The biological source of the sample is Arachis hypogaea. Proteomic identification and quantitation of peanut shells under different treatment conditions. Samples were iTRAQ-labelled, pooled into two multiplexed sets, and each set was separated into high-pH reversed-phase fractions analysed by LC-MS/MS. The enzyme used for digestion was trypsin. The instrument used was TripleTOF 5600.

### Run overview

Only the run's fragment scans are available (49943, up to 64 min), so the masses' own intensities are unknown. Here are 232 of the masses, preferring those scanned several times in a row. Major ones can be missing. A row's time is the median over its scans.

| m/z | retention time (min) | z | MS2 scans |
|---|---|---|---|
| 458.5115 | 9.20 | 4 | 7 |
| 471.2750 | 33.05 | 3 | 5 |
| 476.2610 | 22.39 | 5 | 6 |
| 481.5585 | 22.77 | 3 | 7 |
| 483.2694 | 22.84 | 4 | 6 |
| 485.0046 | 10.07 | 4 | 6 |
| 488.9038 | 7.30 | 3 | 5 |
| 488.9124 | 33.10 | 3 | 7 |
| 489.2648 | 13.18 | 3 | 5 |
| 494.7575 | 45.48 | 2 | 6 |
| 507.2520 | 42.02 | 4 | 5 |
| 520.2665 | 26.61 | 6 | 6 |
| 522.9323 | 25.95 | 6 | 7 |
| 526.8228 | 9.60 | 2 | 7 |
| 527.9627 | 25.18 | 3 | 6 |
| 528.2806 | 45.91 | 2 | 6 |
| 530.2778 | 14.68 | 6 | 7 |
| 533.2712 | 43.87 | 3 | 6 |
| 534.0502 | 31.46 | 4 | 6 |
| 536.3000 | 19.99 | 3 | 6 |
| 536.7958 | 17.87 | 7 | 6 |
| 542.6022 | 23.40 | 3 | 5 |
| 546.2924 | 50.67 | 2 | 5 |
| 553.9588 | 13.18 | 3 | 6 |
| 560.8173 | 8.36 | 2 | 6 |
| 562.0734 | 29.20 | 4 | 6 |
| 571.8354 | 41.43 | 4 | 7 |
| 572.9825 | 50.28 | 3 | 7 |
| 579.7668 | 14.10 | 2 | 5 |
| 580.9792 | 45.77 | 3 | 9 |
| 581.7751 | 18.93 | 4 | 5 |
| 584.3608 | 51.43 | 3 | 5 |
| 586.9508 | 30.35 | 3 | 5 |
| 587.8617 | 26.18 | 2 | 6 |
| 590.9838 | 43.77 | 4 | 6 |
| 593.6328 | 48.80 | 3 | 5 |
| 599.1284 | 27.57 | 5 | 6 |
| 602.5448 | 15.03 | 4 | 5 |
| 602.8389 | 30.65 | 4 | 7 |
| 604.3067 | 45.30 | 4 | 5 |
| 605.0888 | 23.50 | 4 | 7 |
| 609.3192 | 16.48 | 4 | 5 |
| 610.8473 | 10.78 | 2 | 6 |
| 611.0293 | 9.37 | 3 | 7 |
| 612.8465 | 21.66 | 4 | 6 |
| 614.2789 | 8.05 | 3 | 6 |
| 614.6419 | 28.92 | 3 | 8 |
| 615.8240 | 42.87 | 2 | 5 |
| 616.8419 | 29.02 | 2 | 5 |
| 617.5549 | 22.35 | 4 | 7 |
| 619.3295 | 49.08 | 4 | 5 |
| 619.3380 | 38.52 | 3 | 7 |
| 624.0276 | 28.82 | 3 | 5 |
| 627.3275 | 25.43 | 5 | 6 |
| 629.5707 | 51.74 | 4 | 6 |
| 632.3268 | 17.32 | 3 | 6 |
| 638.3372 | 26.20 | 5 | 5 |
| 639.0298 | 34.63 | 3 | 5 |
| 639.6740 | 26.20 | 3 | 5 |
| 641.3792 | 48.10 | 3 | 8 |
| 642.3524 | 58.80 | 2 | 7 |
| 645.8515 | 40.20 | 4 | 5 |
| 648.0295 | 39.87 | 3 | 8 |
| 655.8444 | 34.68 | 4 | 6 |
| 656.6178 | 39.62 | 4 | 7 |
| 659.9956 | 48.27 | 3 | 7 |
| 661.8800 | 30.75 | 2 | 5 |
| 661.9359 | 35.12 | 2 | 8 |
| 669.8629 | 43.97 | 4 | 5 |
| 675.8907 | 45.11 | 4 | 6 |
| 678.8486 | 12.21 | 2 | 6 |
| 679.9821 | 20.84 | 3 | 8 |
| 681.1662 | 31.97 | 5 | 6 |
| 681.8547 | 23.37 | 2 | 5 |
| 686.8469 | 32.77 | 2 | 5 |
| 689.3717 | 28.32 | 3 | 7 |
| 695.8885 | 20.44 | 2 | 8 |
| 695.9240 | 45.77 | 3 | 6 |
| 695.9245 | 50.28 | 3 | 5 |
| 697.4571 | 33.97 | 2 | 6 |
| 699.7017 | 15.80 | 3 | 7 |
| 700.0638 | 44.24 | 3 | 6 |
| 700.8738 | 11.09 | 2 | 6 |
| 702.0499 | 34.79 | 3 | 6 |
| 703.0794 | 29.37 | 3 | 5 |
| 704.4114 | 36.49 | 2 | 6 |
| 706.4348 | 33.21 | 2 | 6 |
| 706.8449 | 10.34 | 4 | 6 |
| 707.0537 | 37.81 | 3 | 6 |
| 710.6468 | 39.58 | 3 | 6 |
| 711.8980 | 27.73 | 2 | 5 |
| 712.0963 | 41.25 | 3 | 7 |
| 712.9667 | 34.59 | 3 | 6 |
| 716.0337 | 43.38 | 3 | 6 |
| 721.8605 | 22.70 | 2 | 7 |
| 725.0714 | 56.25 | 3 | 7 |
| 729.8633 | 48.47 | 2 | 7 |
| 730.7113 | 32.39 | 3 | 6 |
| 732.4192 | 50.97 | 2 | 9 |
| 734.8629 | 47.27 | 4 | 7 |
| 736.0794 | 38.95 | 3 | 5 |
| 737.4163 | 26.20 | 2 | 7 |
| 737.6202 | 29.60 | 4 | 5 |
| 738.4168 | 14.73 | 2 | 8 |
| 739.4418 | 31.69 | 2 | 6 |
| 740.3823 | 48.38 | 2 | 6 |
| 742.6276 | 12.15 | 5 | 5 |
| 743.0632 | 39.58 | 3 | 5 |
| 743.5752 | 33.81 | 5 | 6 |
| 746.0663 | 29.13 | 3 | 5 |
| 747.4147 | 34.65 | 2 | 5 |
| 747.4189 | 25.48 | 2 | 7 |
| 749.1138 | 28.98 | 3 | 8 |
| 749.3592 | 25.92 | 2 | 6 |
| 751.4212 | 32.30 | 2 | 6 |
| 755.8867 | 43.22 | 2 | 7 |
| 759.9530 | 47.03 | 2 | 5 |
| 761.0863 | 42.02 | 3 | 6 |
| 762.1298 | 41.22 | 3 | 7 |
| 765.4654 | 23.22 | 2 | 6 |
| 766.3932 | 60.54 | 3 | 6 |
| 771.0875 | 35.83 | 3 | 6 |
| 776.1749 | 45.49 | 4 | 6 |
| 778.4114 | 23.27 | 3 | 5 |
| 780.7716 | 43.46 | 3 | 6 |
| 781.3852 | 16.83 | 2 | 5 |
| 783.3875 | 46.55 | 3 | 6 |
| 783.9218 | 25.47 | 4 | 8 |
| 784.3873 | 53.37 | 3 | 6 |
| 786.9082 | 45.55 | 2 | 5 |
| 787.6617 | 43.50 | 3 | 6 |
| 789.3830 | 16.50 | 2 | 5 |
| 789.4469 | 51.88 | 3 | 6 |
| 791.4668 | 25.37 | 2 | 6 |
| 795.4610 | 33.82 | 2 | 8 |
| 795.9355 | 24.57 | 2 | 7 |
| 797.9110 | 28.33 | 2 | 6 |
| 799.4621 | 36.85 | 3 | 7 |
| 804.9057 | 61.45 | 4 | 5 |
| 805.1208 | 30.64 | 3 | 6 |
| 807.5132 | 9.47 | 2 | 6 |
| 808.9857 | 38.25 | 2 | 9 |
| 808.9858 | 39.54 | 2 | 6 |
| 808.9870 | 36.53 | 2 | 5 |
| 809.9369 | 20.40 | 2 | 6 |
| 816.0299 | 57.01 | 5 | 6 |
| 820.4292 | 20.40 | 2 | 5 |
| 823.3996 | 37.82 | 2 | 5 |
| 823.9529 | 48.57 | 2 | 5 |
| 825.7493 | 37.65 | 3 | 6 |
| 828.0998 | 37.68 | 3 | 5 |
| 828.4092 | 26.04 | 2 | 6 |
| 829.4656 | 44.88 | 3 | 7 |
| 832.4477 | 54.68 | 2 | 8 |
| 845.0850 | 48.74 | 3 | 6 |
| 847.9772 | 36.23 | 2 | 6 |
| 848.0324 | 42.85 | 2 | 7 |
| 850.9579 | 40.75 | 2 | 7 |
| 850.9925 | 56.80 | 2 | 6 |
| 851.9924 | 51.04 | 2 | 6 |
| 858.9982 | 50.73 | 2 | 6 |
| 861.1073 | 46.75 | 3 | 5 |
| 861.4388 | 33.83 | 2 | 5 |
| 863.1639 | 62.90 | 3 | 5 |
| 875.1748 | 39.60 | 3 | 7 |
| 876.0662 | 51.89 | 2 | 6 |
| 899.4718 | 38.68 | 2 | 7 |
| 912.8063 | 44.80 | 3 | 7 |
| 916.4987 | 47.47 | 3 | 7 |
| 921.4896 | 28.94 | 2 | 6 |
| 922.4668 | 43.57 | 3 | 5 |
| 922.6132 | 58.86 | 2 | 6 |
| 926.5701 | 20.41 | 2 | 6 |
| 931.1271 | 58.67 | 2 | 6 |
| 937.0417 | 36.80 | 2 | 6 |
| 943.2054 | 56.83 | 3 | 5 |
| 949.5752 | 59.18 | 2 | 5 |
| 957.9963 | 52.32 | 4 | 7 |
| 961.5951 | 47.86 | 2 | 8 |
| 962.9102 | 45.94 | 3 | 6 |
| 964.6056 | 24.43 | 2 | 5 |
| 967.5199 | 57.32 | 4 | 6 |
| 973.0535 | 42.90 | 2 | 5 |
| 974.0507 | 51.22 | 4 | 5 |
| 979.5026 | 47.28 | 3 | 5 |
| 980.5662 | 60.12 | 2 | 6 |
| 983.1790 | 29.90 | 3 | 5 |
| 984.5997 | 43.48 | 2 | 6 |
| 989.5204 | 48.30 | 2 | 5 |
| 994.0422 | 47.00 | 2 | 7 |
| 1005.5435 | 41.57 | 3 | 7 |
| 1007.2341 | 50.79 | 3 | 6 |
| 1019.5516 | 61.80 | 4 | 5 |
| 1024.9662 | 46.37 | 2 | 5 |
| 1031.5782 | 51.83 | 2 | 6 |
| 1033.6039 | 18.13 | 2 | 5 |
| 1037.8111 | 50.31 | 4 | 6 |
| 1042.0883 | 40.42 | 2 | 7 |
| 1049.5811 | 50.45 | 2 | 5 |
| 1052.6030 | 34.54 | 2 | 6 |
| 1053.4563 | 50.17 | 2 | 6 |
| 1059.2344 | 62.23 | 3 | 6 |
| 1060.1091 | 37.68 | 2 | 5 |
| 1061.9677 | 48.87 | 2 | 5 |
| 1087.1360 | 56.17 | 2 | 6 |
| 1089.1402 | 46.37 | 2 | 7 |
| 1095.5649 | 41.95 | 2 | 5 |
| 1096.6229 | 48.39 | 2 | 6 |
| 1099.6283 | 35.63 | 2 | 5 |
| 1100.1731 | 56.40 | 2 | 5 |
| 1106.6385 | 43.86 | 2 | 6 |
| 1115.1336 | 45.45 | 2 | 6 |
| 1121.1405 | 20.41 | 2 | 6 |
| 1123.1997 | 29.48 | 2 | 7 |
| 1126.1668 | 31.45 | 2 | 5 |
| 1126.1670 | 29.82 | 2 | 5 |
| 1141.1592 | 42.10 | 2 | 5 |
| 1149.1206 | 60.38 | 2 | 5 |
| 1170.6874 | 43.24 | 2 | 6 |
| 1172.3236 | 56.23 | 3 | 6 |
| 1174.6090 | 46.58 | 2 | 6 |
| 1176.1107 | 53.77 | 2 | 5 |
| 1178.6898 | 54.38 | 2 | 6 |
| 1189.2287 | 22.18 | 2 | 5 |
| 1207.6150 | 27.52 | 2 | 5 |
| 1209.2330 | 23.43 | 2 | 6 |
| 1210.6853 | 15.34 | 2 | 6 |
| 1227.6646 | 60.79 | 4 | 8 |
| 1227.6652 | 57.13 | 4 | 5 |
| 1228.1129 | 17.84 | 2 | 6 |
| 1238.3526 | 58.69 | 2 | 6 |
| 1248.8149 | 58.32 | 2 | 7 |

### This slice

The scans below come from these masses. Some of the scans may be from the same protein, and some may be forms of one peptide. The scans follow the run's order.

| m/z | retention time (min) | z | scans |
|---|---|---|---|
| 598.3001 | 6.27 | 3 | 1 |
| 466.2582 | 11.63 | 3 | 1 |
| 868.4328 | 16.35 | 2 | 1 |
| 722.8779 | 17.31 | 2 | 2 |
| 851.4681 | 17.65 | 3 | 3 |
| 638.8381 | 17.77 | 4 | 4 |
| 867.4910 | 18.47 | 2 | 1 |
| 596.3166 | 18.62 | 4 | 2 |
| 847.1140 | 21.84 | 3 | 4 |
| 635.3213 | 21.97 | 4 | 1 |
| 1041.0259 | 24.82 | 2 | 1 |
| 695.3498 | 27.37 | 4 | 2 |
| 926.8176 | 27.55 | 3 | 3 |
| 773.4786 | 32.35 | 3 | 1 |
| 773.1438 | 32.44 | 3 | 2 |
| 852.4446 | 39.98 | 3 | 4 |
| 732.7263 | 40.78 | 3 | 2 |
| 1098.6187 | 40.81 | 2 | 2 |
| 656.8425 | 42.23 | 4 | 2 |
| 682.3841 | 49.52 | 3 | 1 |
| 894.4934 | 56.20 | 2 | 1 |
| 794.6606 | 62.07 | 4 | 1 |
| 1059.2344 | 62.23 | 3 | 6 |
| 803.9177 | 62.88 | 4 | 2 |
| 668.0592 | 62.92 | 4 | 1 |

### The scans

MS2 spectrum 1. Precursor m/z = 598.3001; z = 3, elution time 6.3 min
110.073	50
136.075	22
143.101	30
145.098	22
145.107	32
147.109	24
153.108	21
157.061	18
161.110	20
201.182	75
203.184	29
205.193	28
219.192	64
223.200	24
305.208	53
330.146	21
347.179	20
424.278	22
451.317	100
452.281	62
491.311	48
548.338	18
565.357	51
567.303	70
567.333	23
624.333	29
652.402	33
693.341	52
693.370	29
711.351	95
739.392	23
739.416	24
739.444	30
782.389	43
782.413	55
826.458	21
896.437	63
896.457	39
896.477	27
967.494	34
Peak annotations:
424.278 a1
451.317 y1
452.281 b1
548.338 y2-NH3
565.357 y2
567.303 b2
624.333 b3
652.402 y3
693.341 b4-H2O
711.351 b4
739.416 y4
782.389 b5
826.458 y5
896.437 b6
967.494 b7
Putative peptide: [+304.2054]-FDGSANASSSNK[+304.2054] [99%]
Source protein: PI31 proteasome regulator N-terminal domain-containing protein (Ahy_A05g025151, A0A445D833)

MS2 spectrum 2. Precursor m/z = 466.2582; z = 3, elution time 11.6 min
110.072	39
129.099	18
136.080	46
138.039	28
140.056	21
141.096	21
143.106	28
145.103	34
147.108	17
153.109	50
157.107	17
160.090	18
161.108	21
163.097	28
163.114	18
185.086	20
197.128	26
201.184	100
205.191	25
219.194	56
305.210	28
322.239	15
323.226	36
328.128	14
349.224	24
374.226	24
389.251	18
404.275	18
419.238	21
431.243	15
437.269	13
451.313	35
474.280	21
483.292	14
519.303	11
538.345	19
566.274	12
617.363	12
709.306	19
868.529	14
Peak annotations: no assignments
Putative peptide: no peptide assigned

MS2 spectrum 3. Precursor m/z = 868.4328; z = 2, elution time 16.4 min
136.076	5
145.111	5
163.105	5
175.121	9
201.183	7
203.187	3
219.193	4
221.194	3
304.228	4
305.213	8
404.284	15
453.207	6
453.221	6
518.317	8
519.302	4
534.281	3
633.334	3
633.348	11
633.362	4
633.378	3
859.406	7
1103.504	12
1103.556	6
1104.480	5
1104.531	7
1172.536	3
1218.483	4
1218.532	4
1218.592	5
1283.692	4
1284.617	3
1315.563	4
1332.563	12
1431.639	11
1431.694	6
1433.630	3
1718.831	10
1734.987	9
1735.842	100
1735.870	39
Peak annotations:
136.076 immonium Y
175.121 y1
305.213 intact tag
404.284 b1
453.207 y3
518.317 b2
633.348 b3
859.406 precursor-H2O++
1103.504 y9
1218.532 y10
1315.563 y11-NH3
1332.563 y11
1735.842 precursor
Putative peptide: [+304.2054]-VNN[+0.9840]TTGYIDYDR [65%]
Source protein: Serine hydroxymethyltransferase (Ahy_B03g061764, A0A444ZRW6), if the peptide is right

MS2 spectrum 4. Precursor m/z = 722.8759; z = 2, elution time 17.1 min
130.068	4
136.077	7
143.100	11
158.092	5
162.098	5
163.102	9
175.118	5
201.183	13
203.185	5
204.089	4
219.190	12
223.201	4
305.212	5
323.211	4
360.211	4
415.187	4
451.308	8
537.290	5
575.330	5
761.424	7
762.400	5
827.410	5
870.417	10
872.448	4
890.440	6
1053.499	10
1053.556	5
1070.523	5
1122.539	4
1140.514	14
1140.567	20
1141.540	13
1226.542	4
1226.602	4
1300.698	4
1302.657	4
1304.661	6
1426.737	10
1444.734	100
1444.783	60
Peak annotations:
136.077 immonium Y
158.092 y1-NH3
175.118 y1
305.212 intact tag
537.290 b2-H2O
761.424 y7
870.417 b5
872.448 y8-H2O
890.440 y8
1070.523 b7
Putative peptide: [+304.2054]-SYEGEISSLR [90%]
Source protein: GB1/RHD3-type G domain-containing protein (Ahy_A03g011504, A0A445DQX3)

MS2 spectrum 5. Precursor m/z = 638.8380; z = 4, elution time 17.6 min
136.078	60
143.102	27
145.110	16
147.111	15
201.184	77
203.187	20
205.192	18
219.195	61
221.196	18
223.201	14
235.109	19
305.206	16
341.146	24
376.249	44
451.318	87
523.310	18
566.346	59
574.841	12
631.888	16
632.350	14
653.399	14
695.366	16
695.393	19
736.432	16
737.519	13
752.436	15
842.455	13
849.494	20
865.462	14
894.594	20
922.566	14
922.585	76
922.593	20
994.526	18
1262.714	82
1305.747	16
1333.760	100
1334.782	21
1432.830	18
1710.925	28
Peak annotations:
136.078 immonium Y
341.146 internal-PEN
451.318 y1
566.346 y2
574.841 b5++
695.393 y3
737.519 b1
842.455 y4
894.594 a3
922.593 b3
1262.714 b6
1333.760 b7
1432.830 b8
1710.925 b10
Putative peptide: [+304.2054]-K[+304.2054]GQPENAVYDFEDK[+304.2054] [99%]
Source protein: Serine hydroxymethyltransferase (Ahy_B03g061764, A0A444ZRW6)

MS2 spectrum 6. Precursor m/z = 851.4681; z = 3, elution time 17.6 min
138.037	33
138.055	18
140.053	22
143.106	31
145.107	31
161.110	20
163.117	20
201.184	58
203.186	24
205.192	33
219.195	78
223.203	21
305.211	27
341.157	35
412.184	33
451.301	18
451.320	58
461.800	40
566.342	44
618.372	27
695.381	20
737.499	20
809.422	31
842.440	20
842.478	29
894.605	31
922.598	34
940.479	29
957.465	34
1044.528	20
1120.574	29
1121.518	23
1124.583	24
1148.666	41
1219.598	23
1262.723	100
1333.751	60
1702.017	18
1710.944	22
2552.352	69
The same neutral mass as scan 5, at another charge and at about the same time. The peaks in common include scan 5's b3, b6, b7, b10, y1, y2, y3 and y4.
Peak annotations:
305.211 intact tag
451.320 y1
461.800 b3++
566.342 y2
695.381 y3
737.499 b1
842.440 y4
894.605 a3
922.598 b3
957.465 y5
1148.666 b5
1219.598 y7
1262.723 b6
1333.751 b7
1710.944 b10
2552.352 precursor
Putative peptide: [+304.2054]-K[+304.2054]GQPENAVYDFEDK[+304.2054] [99%]
Source protein: Serine hydroxymethyltransferase (Ahy_B03g061764, A0A444ZRW6)

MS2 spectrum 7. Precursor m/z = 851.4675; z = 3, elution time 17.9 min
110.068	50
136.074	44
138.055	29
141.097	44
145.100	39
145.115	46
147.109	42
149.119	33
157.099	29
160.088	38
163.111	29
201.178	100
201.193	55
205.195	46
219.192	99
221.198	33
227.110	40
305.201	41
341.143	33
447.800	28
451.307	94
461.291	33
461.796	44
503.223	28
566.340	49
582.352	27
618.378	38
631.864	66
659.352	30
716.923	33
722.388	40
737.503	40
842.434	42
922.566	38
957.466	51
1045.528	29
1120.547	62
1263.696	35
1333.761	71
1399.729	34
Same precursor as scan 6 and at about the same time. Recurring here: that scan's b1, b3++, b7, y2, y4 and y5.
Peak annotations:
136.074 immonium Y
341.143 internal-PEN
451.307 y1
461.796 b3++
566.340 y2
631.864 b6++
716.923 b8++
737.503 b1
842.434 y4
957.466 y5
1120.547 y6
1333.761 b7
Putative peptide: [+304.2054]-K[+304.2054]GQPENAVYDFEDK[+304.2054] [99%]
Source protein: Serine hydroxymethyltransferase (Ahy_B03g061764, A0A444ZRW6)

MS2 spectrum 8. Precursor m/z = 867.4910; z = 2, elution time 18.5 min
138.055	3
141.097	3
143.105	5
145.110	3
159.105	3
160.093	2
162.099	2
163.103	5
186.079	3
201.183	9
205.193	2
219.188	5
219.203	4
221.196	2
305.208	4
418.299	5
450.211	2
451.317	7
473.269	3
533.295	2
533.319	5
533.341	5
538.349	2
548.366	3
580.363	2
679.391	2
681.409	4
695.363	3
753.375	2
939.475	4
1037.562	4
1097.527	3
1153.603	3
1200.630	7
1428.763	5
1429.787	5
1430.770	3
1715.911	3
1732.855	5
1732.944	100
Peak annotations:
418.299 b1
451.317 y1
533.319 b2
580.363 y2
681.409 y3
939.475 b6
1037.562 y7
1153.603 b8
1200.630 y8
Putative peptide: [+304.2054]-IDYGGELTEK[+304.2054] picked at isotope +1 [99%]
Source protein: PDZ domain-containing protein (Ahy_B03g063395, A0A444ZX67)

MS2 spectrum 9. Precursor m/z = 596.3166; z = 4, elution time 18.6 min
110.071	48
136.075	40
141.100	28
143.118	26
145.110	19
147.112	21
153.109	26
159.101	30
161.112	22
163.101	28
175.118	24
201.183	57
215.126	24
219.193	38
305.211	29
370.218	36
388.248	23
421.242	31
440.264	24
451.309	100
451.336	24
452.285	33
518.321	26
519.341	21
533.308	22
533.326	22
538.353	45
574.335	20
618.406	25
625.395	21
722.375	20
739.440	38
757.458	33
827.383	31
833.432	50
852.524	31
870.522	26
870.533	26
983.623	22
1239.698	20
Peak annotations:
110.071 immonium H
305.211 intact tag
370.218 y4++
451.309 y1
519.341 b2
538.353 y2
625.395 y3
739.440 y4
757.458 b4
852.524 b5-H2O
870.533 b5
983.623 b6
Putative peptide: [+304.2054]-TLHTILQEQGSMNSSK[+304.2054] [99%]
Source protein: NADPH--cytochrome P450 reductase (Ahy_B01g055079, A0A445AV25)

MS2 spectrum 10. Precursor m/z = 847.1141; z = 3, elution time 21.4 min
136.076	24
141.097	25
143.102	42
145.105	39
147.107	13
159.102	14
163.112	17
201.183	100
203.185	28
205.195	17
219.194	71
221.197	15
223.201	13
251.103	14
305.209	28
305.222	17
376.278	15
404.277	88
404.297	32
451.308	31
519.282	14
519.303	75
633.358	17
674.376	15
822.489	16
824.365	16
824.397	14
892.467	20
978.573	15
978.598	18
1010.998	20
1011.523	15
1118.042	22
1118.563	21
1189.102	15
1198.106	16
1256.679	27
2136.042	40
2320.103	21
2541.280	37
Peak annotations:
136.076 immonium Y
404.277 b1
519.303 b2
633.358 b3
822.489 y4
892.467 b6
978.598 y5
1010.998 y14++
1256.679 y7
2136.042 y15
Putative peptide: [+304.2054]-VN[+0.9840]NTTGYIDYDRLEEK[+304.2054] [70%]
Source protein: Serine hydroxymethyltransferase (Ahy_B03g061764, A0A444ZRW6), if the peptide is right

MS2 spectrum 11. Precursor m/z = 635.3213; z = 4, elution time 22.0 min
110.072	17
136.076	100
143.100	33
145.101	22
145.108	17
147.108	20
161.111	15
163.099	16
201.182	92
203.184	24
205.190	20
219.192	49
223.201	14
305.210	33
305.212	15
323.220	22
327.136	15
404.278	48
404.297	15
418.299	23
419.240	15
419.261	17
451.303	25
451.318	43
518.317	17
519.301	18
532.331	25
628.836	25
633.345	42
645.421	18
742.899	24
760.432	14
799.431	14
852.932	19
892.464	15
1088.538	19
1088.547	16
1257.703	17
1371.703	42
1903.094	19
Peak annotations:
136.076 immonium Y
305.210 intact tag
404.278 b1
451.318 y1
518.317 b2
628.836 y7++
742.899 y9++
852.932 y11++
1371.703 y8
Putative peptide: [+304.2054]-VNNTTGYIDYDRLEEK[+304.2054] [90%]
Source protein: Serine hydroxymethyltransferase (Ahy_B03g061764, A0A444ZRW6)

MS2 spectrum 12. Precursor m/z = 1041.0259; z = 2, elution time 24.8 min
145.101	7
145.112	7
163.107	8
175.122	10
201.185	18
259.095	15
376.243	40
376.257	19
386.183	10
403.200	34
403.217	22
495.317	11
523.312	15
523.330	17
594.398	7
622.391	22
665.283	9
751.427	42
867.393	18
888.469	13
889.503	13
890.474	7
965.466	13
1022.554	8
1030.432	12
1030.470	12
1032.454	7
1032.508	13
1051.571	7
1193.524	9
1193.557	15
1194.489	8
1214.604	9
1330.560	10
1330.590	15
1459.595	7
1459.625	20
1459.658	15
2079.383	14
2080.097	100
Peak annotations:
175.122 y1
376.243 b1
386.183 y3-NH3
403.200 y3
495.317 a2
523.312 b2
594.398 a3
622.391 b3
751.427 b4
867.393 y7
1030.470 y8
1032.508 precursor-NH3++
1051.571 b6
1193.524 y9
1214.604 b7
1330.590 y10
1459.625 y11
Putative peptide: [+304.2054]-AFVEHYYTTFDNNR [99%]
Source protein: histidine kinase (Ahy_A03g010155, A0A445DLE0)

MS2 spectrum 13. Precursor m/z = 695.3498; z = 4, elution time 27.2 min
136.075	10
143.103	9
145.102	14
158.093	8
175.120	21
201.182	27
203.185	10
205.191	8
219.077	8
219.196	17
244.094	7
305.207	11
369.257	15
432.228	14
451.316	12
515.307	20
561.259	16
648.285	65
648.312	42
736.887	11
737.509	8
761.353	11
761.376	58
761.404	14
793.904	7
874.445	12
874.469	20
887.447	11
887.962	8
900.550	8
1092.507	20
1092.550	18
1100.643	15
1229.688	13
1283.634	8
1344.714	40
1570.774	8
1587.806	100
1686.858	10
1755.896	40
Peak annotations:
136.075 immonium Y
158.093 y1-NH3
175.120 y1
219.077 internal-SM
369.257 b1++
432.228 y3
515.307 b3++
561.259 y4
648.285 y5
736.887 b7++
737.509 b1
761.376 y6
874.469 y7
887.447 b10++
1092.550 y9
1100.643 b4
1229.688 b5
1344.714 b6
1570.774 b8-NH3
1587.806 b8
1686.858 b9
1755.896 b10-H2O
Putative peptide: [+304.2054]-K[+304.2054]YEAEDQDVSMLLSEQER [99%]
Source protein: Eukaryotic translation initiation factor 3 subunit B (Ahy_B10g104643, A0A444X619)

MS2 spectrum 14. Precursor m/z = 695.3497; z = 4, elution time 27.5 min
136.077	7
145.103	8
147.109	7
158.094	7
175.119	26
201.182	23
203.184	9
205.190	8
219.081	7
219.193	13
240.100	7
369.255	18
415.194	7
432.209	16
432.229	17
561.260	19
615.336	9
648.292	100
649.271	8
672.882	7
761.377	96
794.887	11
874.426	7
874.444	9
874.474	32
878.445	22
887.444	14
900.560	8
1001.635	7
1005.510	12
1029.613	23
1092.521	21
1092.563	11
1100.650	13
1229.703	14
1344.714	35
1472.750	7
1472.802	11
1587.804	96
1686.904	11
The same precursor as scan 13 and at about the same time. Recurring here: that scan's b6, b8, b10++, y1, y4, y5, y6 and y7.
Peak annotations:
136.077 immonium Y
158.094 y1-NH3
175.119 y1
219.081 internal-SM
369.255 b1++
415.194 y3-NH3
561.260 y4
648.292 y5
761.377 y6
874.474 y7
878.445 b10-H2O++
887.444 b10++
900.560 b2
1001.635 a3
1005.510 y8
1029.613 b3
1092.521 y9
1100.650 b4
1229.703 b5
1344.714 b6
1472.802 b7
1587.804 b8
1686.904 b9
Putative peptide: [+304.2054]-K[+304.2054]YEAEDQDVSMLLSEQER [99%]
Source protein: Eukaryotic translation initiation factor 3 subunit B (Ahy_B10g104643, A0A444X619)

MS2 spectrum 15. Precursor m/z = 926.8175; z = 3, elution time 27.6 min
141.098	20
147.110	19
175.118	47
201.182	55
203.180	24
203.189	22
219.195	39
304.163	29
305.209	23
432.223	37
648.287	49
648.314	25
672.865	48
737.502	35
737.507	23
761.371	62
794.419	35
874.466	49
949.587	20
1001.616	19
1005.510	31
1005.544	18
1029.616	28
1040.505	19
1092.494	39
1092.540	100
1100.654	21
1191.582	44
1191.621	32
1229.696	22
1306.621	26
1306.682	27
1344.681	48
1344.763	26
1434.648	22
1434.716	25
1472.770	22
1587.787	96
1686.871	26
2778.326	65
The same neutral mass as scan 13, at another charge and at about the same time. Recurring here: scan 13's b8, b9, y1, y3, y5, y6, y7 and y9.
Peak annotations:
175.118 y1
304.163 y2
432.223 y3
648.287 y5
672.865 b6++
737.507 b1
761.371 y6
794.419 b8++
874.466 y7
1001.616 a3
1005.510 y8
1029.616 b3
1092.540 y9
1100.654 b4
1191.621 y10
1229.696 b5
1306.621 y11
1434.716 y12
1472.770 b7
1587.787 b8
1686.871 b9
Putative peptide: [+304.2054]-K[+304.2054]YEAEDQDVSMLLSEQER [99%]
Source protein: Eukaryotic translation initiation factor 3 subunit B (Ahy_B10g104643, A0A444X619)

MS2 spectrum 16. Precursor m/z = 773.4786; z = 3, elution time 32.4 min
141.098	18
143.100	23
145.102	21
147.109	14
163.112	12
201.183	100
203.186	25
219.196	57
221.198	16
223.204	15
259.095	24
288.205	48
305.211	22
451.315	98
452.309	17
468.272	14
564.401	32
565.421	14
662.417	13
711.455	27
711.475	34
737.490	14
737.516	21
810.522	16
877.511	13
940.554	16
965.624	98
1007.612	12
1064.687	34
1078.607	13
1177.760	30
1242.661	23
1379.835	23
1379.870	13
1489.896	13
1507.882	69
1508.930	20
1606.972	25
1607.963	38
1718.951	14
Peak annotations:
305.211 intact tag
451.315 y1
564.401 y2
711.475 y3
737.516 b1
877.511 b10++
965.624 b3
1064.687 b4
1177.760 b5
1489.896 b8-H2O
1507.882 b8
1606.972 b9
1607.963 b9 13C
Putative peptide: [+304.2054]-K[+304.2054]LDVLSNEVFIK[+304.2054] picked at isotope +1 [80%]; or [+304.2054]-K[+304.2054]LDVLSN[+0.9840]EVFIK[+304.2054] [10%]
A deamidated peptide is hard to tell from a heavier isotope of the unmodified one.
Source protein: Fructose-1,6-bisphosphatase, cytosolic (Ahy_A05g021850, A0A444YX51)

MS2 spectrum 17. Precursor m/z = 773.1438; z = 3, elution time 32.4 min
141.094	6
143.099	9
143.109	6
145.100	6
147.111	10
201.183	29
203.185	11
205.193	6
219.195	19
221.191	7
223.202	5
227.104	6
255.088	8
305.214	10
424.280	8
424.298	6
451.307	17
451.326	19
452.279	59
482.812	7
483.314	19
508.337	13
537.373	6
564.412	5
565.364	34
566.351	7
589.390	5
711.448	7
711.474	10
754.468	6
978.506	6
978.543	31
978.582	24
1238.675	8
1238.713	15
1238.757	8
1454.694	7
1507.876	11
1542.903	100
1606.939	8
Peak annotations:
305.214 intact tag
451.326 y1
483.314 b3++
564.412 y2
589.390 b5++
711.474 y3
1507.876 b8
1606.939 b9
Putative peptide: [+304.2054]-K[+304.2054]LDVLSNEVFIK[+304.2054] [90%]
Source protein: Fructose-1,6-bisphosphatase, cytosolic (Ahy_A05g021850, A0A444YX51)

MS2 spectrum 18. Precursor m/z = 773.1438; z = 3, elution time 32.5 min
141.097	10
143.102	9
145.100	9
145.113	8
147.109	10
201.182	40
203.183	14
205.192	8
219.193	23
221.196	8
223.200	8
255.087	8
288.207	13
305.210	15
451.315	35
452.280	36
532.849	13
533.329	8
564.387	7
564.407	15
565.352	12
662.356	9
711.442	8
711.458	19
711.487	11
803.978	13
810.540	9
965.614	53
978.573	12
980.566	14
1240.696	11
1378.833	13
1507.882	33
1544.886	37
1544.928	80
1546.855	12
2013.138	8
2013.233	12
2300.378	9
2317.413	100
The same precursor as scan 17 and at about the same time. Shared peaks include that scan's b8, y1, y2 and y3.
Peak annotations:
305.210 intact tag
451.315 y1
532.849 b4++
564.407 y2
711.458 y3
803.978 b9++
810.540 y4
965.614 b3
1378.833 b7
1507.882 b8
2317.413 precursor
Putative peptide: [+304.2054]-K[+304.2054]LDVLSNEVFIK[+304.2054] [99%]
Source protein: Fructose-1,6-bisphosphatase, cytosolic (Ahy_A05g021850, A0A444YX51)

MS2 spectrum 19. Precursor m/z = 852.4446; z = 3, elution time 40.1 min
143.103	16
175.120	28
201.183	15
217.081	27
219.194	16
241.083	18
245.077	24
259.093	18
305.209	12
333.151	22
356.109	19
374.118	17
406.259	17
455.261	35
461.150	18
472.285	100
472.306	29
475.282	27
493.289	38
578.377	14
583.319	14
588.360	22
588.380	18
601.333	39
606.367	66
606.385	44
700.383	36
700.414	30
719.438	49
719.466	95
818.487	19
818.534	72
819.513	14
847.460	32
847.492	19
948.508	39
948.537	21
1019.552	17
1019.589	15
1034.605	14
Peak annotations:
175.120 y1
217.081 internal-SE
241.083 internal-EE-H2O
245.077 internal-ED
259.093 internal-EE
356.109 internal-EED-H2O
374.118 internal-EED
406.259 b1
455.261 y4-NH3
461.150 internal-SEED
472.285 y4
475.282 b2-H2O
493.289 b2
578.377 a3
583.319 y5-H2O
588.360 b3-H2O
601.333 y5
606.385 b3
719.466 b4
818.534 b5
847.460 y7
948.508 y8
1019.552 y9
1034.605 b7
Putative peptide: [+304.2054]-TSILVSEEDEEATFVEPSLR [99%]
Source protein: Fructose-1,6-bisphosphatase, cytosolic (Ahy_A05g021850, A0A444YX51)

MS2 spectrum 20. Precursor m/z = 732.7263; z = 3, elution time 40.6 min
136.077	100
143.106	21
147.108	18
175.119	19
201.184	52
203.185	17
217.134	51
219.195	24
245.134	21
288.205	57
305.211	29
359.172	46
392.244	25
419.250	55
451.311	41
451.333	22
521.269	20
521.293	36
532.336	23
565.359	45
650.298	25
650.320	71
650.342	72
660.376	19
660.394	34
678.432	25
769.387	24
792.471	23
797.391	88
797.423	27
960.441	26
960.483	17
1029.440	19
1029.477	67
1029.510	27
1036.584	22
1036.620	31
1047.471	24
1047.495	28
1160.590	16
Peak annotations:
136.077 immonium Y
305.211 intact tag
359.172 internal-PFN
392.244 b1
451.311 y1
521.293 b2
565.359 y2
650.320 b3
797.391 b4
1029.477 b6-H2O
1036.620 y6
1047.495 b6
1160.590 b7
Putative peptide: [+304.2054]-SEEFYSLPFNLNK[+304.2054] [99%]
Source protein: Nucleobase-ascorbate transporter (Ahy_B01g054937, A0A445AUI9)

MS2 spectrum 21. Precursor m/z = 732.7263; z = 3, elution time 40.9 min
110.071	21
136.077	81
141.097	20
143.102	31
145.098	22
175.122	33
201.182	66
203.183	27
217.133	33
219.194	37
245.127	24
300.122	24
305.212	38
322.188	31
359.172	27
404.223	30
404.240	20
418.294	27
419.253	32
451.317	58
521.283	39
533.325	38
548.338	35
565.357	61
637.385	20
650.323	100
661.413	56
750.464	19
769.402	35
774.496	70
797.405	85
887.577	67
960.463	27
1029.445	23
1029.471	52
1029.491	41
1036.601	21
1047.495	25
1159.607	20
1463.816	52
The same precursor as scan 20 and at about the same time. The peaks in common include that scan's b2, b3, b4, b6, y1, y2 and y6.
Peak annotations:
136.077 immonium Y
217.133 internal-PF-CO
245.127 internal-PF
305.212 intact tag
359.172 internal-PFN
451.317 y1
521.283 b2
548.338 y2-NH3
565.357 y2
650.323 b3
661.413 y3-NH3
769.402 a4
797.405 b4
960.463 b5
1029.491 b6-H2O
1036.601 y6
1047.495 b6
Putative peptide: [+304.2054]-SEEFYSLPFNLNK[+304.2054] [99%]
Source protein: Nucleobase-ascorbate transporter (Ahy_B01g054937, A0A445AUI9)

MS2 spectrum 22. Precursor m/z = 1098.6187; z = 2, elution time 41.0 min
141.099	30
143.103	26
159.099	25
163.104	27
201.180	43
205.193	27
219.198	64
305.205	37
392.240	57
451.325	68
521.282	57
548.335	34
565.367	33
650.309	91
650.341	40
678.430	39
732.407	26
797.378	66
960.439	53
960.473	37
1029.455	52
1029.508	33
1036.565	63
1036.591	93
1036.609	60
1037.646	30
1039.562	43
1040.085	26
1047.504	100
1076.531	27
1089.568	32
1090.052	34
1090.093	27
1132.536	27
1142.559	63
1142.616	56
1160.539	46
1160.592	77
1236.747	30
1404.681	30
Same neutral mass as scan 20, at another charge and at about the same time. The peaks in common include that scan's b1, b2, b6, b7, y2 and y6.
Peak annotations:
392.240 b1
451.325 y1
521.282 b2
548.335 y2-NH3
565.367 y2
650.341 b3
960.473 b5
1029.508 b6-H2O
1036.609 y6
1047.504 b6
1089.568 precursor-H2O++
1090.093 precursor-NH3++
1142.559 b7-H2O
1160.592 b7
1236.747 y8
1404.681 b9
Putative peptide: [+304.2054]-SEEFYSLPFNLNK[+304.2054] [99%]
Source protein: Nucleobase-ascorbate transporter (Ahy_B01g054937, A0A445AUI9)

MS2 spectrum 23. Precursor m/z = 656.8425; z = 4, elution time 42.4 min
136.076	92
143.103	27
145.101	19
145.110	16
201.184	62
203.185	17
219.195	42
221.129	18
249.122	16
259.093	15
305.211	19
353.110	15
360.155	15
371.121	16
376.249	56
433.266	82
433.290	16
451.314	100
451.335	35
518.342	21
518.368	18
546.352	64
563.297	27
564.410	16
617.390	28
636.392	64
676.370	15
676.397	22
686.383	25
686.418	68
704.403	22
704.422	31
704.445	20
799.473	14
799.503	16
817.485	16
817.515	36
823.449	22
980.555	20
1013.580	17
Peak annotations:
136.076 immonium Y
221.129 internal-TF-CO
249.122 internal-TF
305.211 intact tag
376.249 b1
433.266 b2
451.314 y1
518.368 a3
546.352 b3
617.390 b4
636.392 y3
686.418 b5-H2O
704.422 b5
799.503 b6-H2O
817.515 b6
980.555 b7
Putative peptide: [+304.2054]-AGLASLYQDGSMLTFEGQK[+304.2054] [99%]
Source protein: histidine kinase (Ahy_A03g010155, A0A445DLE0)

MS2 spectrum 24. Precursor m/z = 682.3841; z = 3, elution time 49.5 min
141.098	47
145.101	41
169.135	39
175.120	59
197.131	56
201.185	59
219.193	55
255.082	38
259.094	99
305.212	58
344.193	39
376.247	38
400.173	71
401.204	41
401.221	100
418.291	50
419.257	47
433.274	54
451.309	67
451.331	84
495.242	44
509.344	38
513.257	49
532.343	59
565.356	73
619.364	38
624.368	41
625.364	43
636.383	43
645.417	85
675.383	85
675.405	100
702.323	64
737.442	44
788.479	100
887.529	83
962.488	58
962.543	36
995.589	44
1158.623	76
Peak annotations:
175.120 y1
305.212 intact tag
376.247 b1
401.221 y3
433.274 b2
675.405 b4
788.479 b5
962.488 y8
1158.623 y10
Putative peptide: [+304.2054]-AGIEIVPVFISVDPER [99%]
Source protein: Thioredoxin domain-containing protein (Ahy_A04g019121, A0A445DFB3)

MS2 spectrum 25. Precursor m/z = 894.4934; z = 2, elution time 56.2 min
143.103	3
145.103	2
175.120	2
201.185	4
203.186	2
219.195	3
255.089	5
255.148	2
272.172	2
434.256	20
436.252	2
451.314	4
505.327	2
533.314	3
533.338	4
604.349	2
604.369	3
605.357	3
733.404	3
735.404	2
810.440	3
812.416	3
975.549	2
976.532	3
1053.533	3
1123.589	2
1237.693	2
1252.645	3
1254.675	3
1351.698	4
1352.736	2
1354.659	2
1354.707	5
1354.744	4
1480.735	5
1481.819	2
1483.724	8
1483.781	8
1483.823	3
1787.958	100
Peak annotations:
451.314 y1
604.369 b2
Putative peptide: [+304.2054]-LWELMSSGEK[+304.2054] [25%]; or [+304.2054]-EIGMFFPM[+15.9949]LILR picked at isotope +1 [15%]
More than one peptide fits the precursor and some of the fragments.
Source protein: ATP-dependent RNA helicase (Ahy_A02g009396, A0A445EGW0), if the peptide is right

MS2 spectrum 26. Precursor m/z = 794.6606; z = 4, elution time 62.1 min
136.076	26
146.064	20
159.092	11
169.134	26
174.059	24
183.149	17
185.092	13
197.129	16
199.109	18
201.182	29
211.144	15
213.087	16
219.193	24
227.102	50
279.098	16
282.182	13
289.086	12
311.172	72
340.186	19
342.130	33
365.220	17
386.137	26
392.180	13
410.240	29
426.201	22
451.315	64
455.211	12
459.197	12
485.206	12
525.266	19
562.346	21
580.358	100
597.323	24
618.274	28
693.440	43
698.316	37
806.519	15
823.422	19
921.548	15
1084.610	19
Peak annotations:
136.076 immonium Y
146.064 a1
159.092 immonium W
169.134 internal-PV-CO
174.059 b1
183.149 internal-PL-CO
185.092 internal-DP-CO
197.129 internal-PV
199.109 internal-TP
211.144 internal-PL
213.087 internal-DP
227.102 internal-PE
279.098 internal-YD
282.182 internal-PLA
289.086 b2
311.172 internal-PVN
340.186 internal-PEI
342.130 internal-DPE
386.137 b3
392.180 internal-IYD
410.240 internal-PVNV
451.315 y1
455.211 internal-DPEI
459.197 internal-WGNT
485.206 b4
562.346 y2-H2O
580.358 y2
597.323 internal-PLATVD
618.274 internal-PEIYD
693.440 y3
698.316 b6
806.519 y4
921.548 y5
1084.610 y6
Putative peptide: [+42.0106]-MDPVNVWGNTPLATVDPEIYDLIEK[+304.2054] [90%]
Source protein: Serine hydroxymethyltransferase (Ahy_B03g061764, A0A444ZRW6)

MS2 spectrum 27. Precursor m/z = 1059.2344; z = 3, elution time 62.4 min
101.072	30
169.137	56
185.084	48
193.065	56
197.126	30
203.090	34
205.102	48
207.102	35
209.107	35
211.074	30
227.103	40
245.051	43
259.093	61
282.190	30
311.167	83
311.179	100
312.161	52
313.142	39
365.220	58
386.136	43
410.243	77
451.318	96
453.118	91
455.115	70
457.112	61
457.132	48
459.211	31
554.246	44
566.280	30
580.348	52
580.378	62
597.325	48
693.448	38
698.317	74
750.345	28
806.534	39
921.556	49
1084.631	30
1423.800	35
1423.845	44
Same neutral mass as scan 26, at another charge and at about the same time. Shared peaks include scan 26's b3, b6, y1, y3, y4, y5 and y6.
Peak annotations:
386.136 b3
410.243 internal-PVNV
451.318 y1
597.325 internal-PLATVD
693.448 y3
698.317 b6
806.534 y4
921.556 y5
1084.631 y6
1423.800 y9
Putative peptide: [+42.0106]-MDPVNVWGNTPLATVDPEIYDLIEK[+304.2054] [90%]
Source protein: Serine hydroxymethyltransferase (Ahy_B03g061764, A0A444ZRW6)

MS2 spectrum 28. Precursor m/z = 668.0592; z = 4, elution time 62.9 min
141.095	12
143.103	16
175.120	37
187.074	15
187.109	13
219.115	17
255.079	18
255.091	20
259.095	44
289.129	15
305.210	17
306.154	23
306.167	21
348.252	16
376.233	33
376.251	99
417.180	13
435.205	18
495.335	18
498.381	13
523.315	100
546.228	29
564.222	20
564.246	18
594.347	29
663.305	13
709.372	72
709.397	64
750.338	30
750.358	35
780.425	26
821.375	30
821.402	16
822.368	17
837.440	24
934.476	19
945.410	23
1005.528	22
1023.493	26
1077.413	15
Peak annotations: no assignments
Putative peptide: unknown

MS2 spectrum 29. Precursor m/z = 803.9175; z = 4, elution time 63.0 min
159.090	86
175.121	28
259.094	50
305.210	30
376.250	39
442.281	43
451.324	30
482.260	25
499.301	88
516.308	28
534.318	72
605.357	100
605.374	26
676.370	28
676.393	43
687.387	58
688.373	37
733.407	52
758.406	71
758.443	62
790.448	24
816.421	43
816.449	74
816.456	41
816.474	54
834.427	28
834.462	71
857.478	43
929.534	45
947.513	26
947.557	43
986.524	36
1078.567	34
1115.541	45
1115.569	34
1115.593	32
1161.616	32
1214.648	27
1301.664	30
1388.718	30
Peak annotations:
159.090 immonium W
175.121 y1
259.094 internal-EE
305.210 intact tag
376.250 b1
442.281 y4
499.301 y5
516.308 b3-H2O
534.318 b3
605.357 b4
676.393 b5
687.387 y7
733.407 b6
758.406 y8
816.449 b7-H2O
834.462 b7
857.478 y9
929.534 b8-H2O
947.557 b8
986.524 y10
1078.567 b9
1115.569 y11
1161.616 b10-H2O
1214.648 y12
1301.664 y13
1388.718 y14
Putative peptide: [+304.2054]-AASAAGTIMTLSSWATSSVEEVASTGPGIR [55%]; or [+304.2054]-ASAAAGTIMTLSSWATSSVEEVASTGPGIR [35%]
More than one peptide fits the precursor and some of the fragments.
Source protein: (S)-2-hydroxy-acid oxidase (Ahy_A07g036955, A0A445CHH2), if the peptide is right

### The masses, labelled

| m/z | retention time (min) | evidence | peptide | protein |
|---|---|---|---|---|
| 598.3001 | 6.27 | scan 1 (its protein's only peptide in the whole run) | [+304.2054]-FDGSANASSSNK[+304.2054] | PI31 proteasome regulator N-terminal domain-containing protein (A0A445D833) (rests on one peptide) |
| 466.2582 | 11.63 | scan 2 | unlabelled | - |
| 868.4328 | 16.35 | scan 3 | [+304.2054]-VNN[+0.9840]TTGYIDYDR (uncertain) | Serine hydroxymethyltransferase (A0A444ZRW6), if the peptide is right |
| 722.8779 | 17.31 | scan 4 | [+304.2054]-SYEGEISSLR | GB1/RHD3-type G domain-containing protein (A0A445DQX3) |
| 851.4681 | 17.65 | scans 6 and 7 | [+304.2054]-K[+304.2054]GQPENAVYDFEDK[+304.2054] | Serine hydroxymethyltransferase (A0A444ZRW6) |
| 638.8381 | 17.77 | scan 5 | [+304.2054]-K[+304.2054]GQPENAVYDFEDK[+304.2054] | Serine hydroxymethyltransferase (A0A444ZRW6) |
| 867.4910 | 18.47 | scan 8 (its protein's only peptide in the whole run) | [+304.2054]-IDYGGELTEK[+304.2054] picked at isotope +1 | PDZ domain-containing protein (A0A444ZX67) (rests on one peptide) |
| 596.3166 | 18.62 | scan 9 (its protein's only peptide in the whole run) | [+304.2054]-TLHTILQEQGSMNSSK[+304.2054] | NADPH--cytochrome P450 reductase (A0A445AV25) (rests on one peptide) |
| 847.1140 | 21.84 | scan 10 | [+304.2054]-VN[+0.9840]NTTGYIDYDRLEEK[+304.2054] (uncertain) | Serine hydroxymethyltransferase (A0A444ZRW6), if the peptide is right |
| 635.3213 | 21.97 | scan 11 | [+304.2054]-VNNTTGYIDYDRLEEK[+304.2054] | Serine hydroxymethyltransferase (A0A444ZRW6) |
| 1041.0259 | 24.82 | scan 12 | [+304.2054]-AFVEHYYTTFDNNR | histidine kinase (A0A445DLE0) |
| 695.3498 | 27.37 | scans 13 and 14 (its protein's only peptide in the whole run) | [+304.2054]-K[+304.2054]YEAEDQDVSMLLSEQER | Eukaryotic translation initiation factor 3 subunit B (A0A444X619) (rests on one peptide) |
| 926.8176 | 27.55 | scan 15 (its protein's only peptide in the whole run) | [+304.2054]-K[+304.2054]YEAEDQDVSMLLSEQER | Eukaryotic translation initiation factor 3 subunit B (A0A444X619) (rests on one peptide) |
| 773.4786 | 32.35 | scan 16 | [+304.2054]-K[+304.2054]LDVLSNEVFIK[+304.2054] picked at isotope +1 (uncertain) | Fructose-1,6-bisphosphatase, cytosolic (A0A444YX51) |
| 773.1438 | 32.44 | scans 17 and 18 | [+304.2054]-K[+304.2054]LDVLSNEVFIK[+304.2054] | Fructose-1,6-bisphosphatase, cytosolic (A0A444YX51) |
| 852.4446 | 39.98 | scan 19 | [+304.2054]-TSILVSEEDEEATFVEPSLR | Fructose-1,6-bisphosphatase, cytosolic (A0A444YX51) |
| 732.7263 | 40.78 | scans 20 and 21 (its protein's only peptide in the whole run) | [+304.2054]-SEEFYSLPFNLNK[+304.2054] | Nucleobase-ascorbate transporter (A0A445AUI9) (rests on one peptide) |
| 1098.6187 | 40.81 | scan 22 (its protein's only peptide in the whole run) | [+304.2054]-SEEFYSLPFNLNK[+304.2054] | Nucleobase-ascorbate transporter (A0A445AUI9) (rests on one peptide) |
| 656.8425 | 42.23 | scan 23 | [+304.2054]-AGLASLYQDGSMLTFEGQK[+304.2054] | histidine kinase (A0A445DLE0) |
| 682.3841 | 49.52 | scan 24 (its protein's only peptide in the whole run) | [+304.2054]-AGIEIVPVFISVDPER | Thioredoxin domain-containing protein (A0A445DFB3) (rests on one peptide) |
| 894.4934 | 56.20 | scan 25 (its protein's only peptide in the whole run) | [+304.2054]-LWELMSSGEK[+304.2054] (only a guess) | ATP-dependent RNA helicase (A0A445EGW0), if the peptide is right (rests on one peptide) |
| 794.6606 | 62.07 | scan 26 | [+42.0106]-MDPVNVWGNTPLATVDPEIYDLIEK[+304.2054] | Serine hydroxymethyltransferase (A0A444ZRW6) |
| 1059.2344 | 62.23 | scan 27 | [+42.0106]-MDPVNVWGNTPLATVDPEIYDLIEK[+304.2054] | Serine hydroxymethyltransferase (A0A444ZRW6) |
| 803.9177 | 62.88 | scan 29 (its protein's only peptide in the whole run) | [+304.2054]-AASAAGTIMTLSSWATSSVEEVASTGPGIR (uncertain) | (S)-2-hydroxy-acid oxidase (A0A445CHH2), if the peptide is right (rests on one peptide) |
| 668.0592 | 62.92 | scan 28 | unlabelled | - |

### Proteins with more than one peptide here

- Scans 5, 6, 7, 11, 26 and 27: 3 peptides of Serine hydroxymethyltransferase (Ahy_B03g061764, A0A444ZRW6). These scans cover residues 1-25, 161-176 and 265-278 of its 474 residues. Scans 3 and 10 may belong here too.
- Scans 12 and 23: 2 peptides of histidine kinase (Ahy_A03g010155, A0A445DLE0). These scans cover residues 1108-1121 and 1275-1293 of its 1375 residues.
- Scans 16, 17, 18 and 19: 2 peptides of Fructose-1,6-bisphosphatase, cytosolic (Ahy_A05g021850, A0A444YX51). These scans cover residues 75-86 and 94-113 of its 339 residues.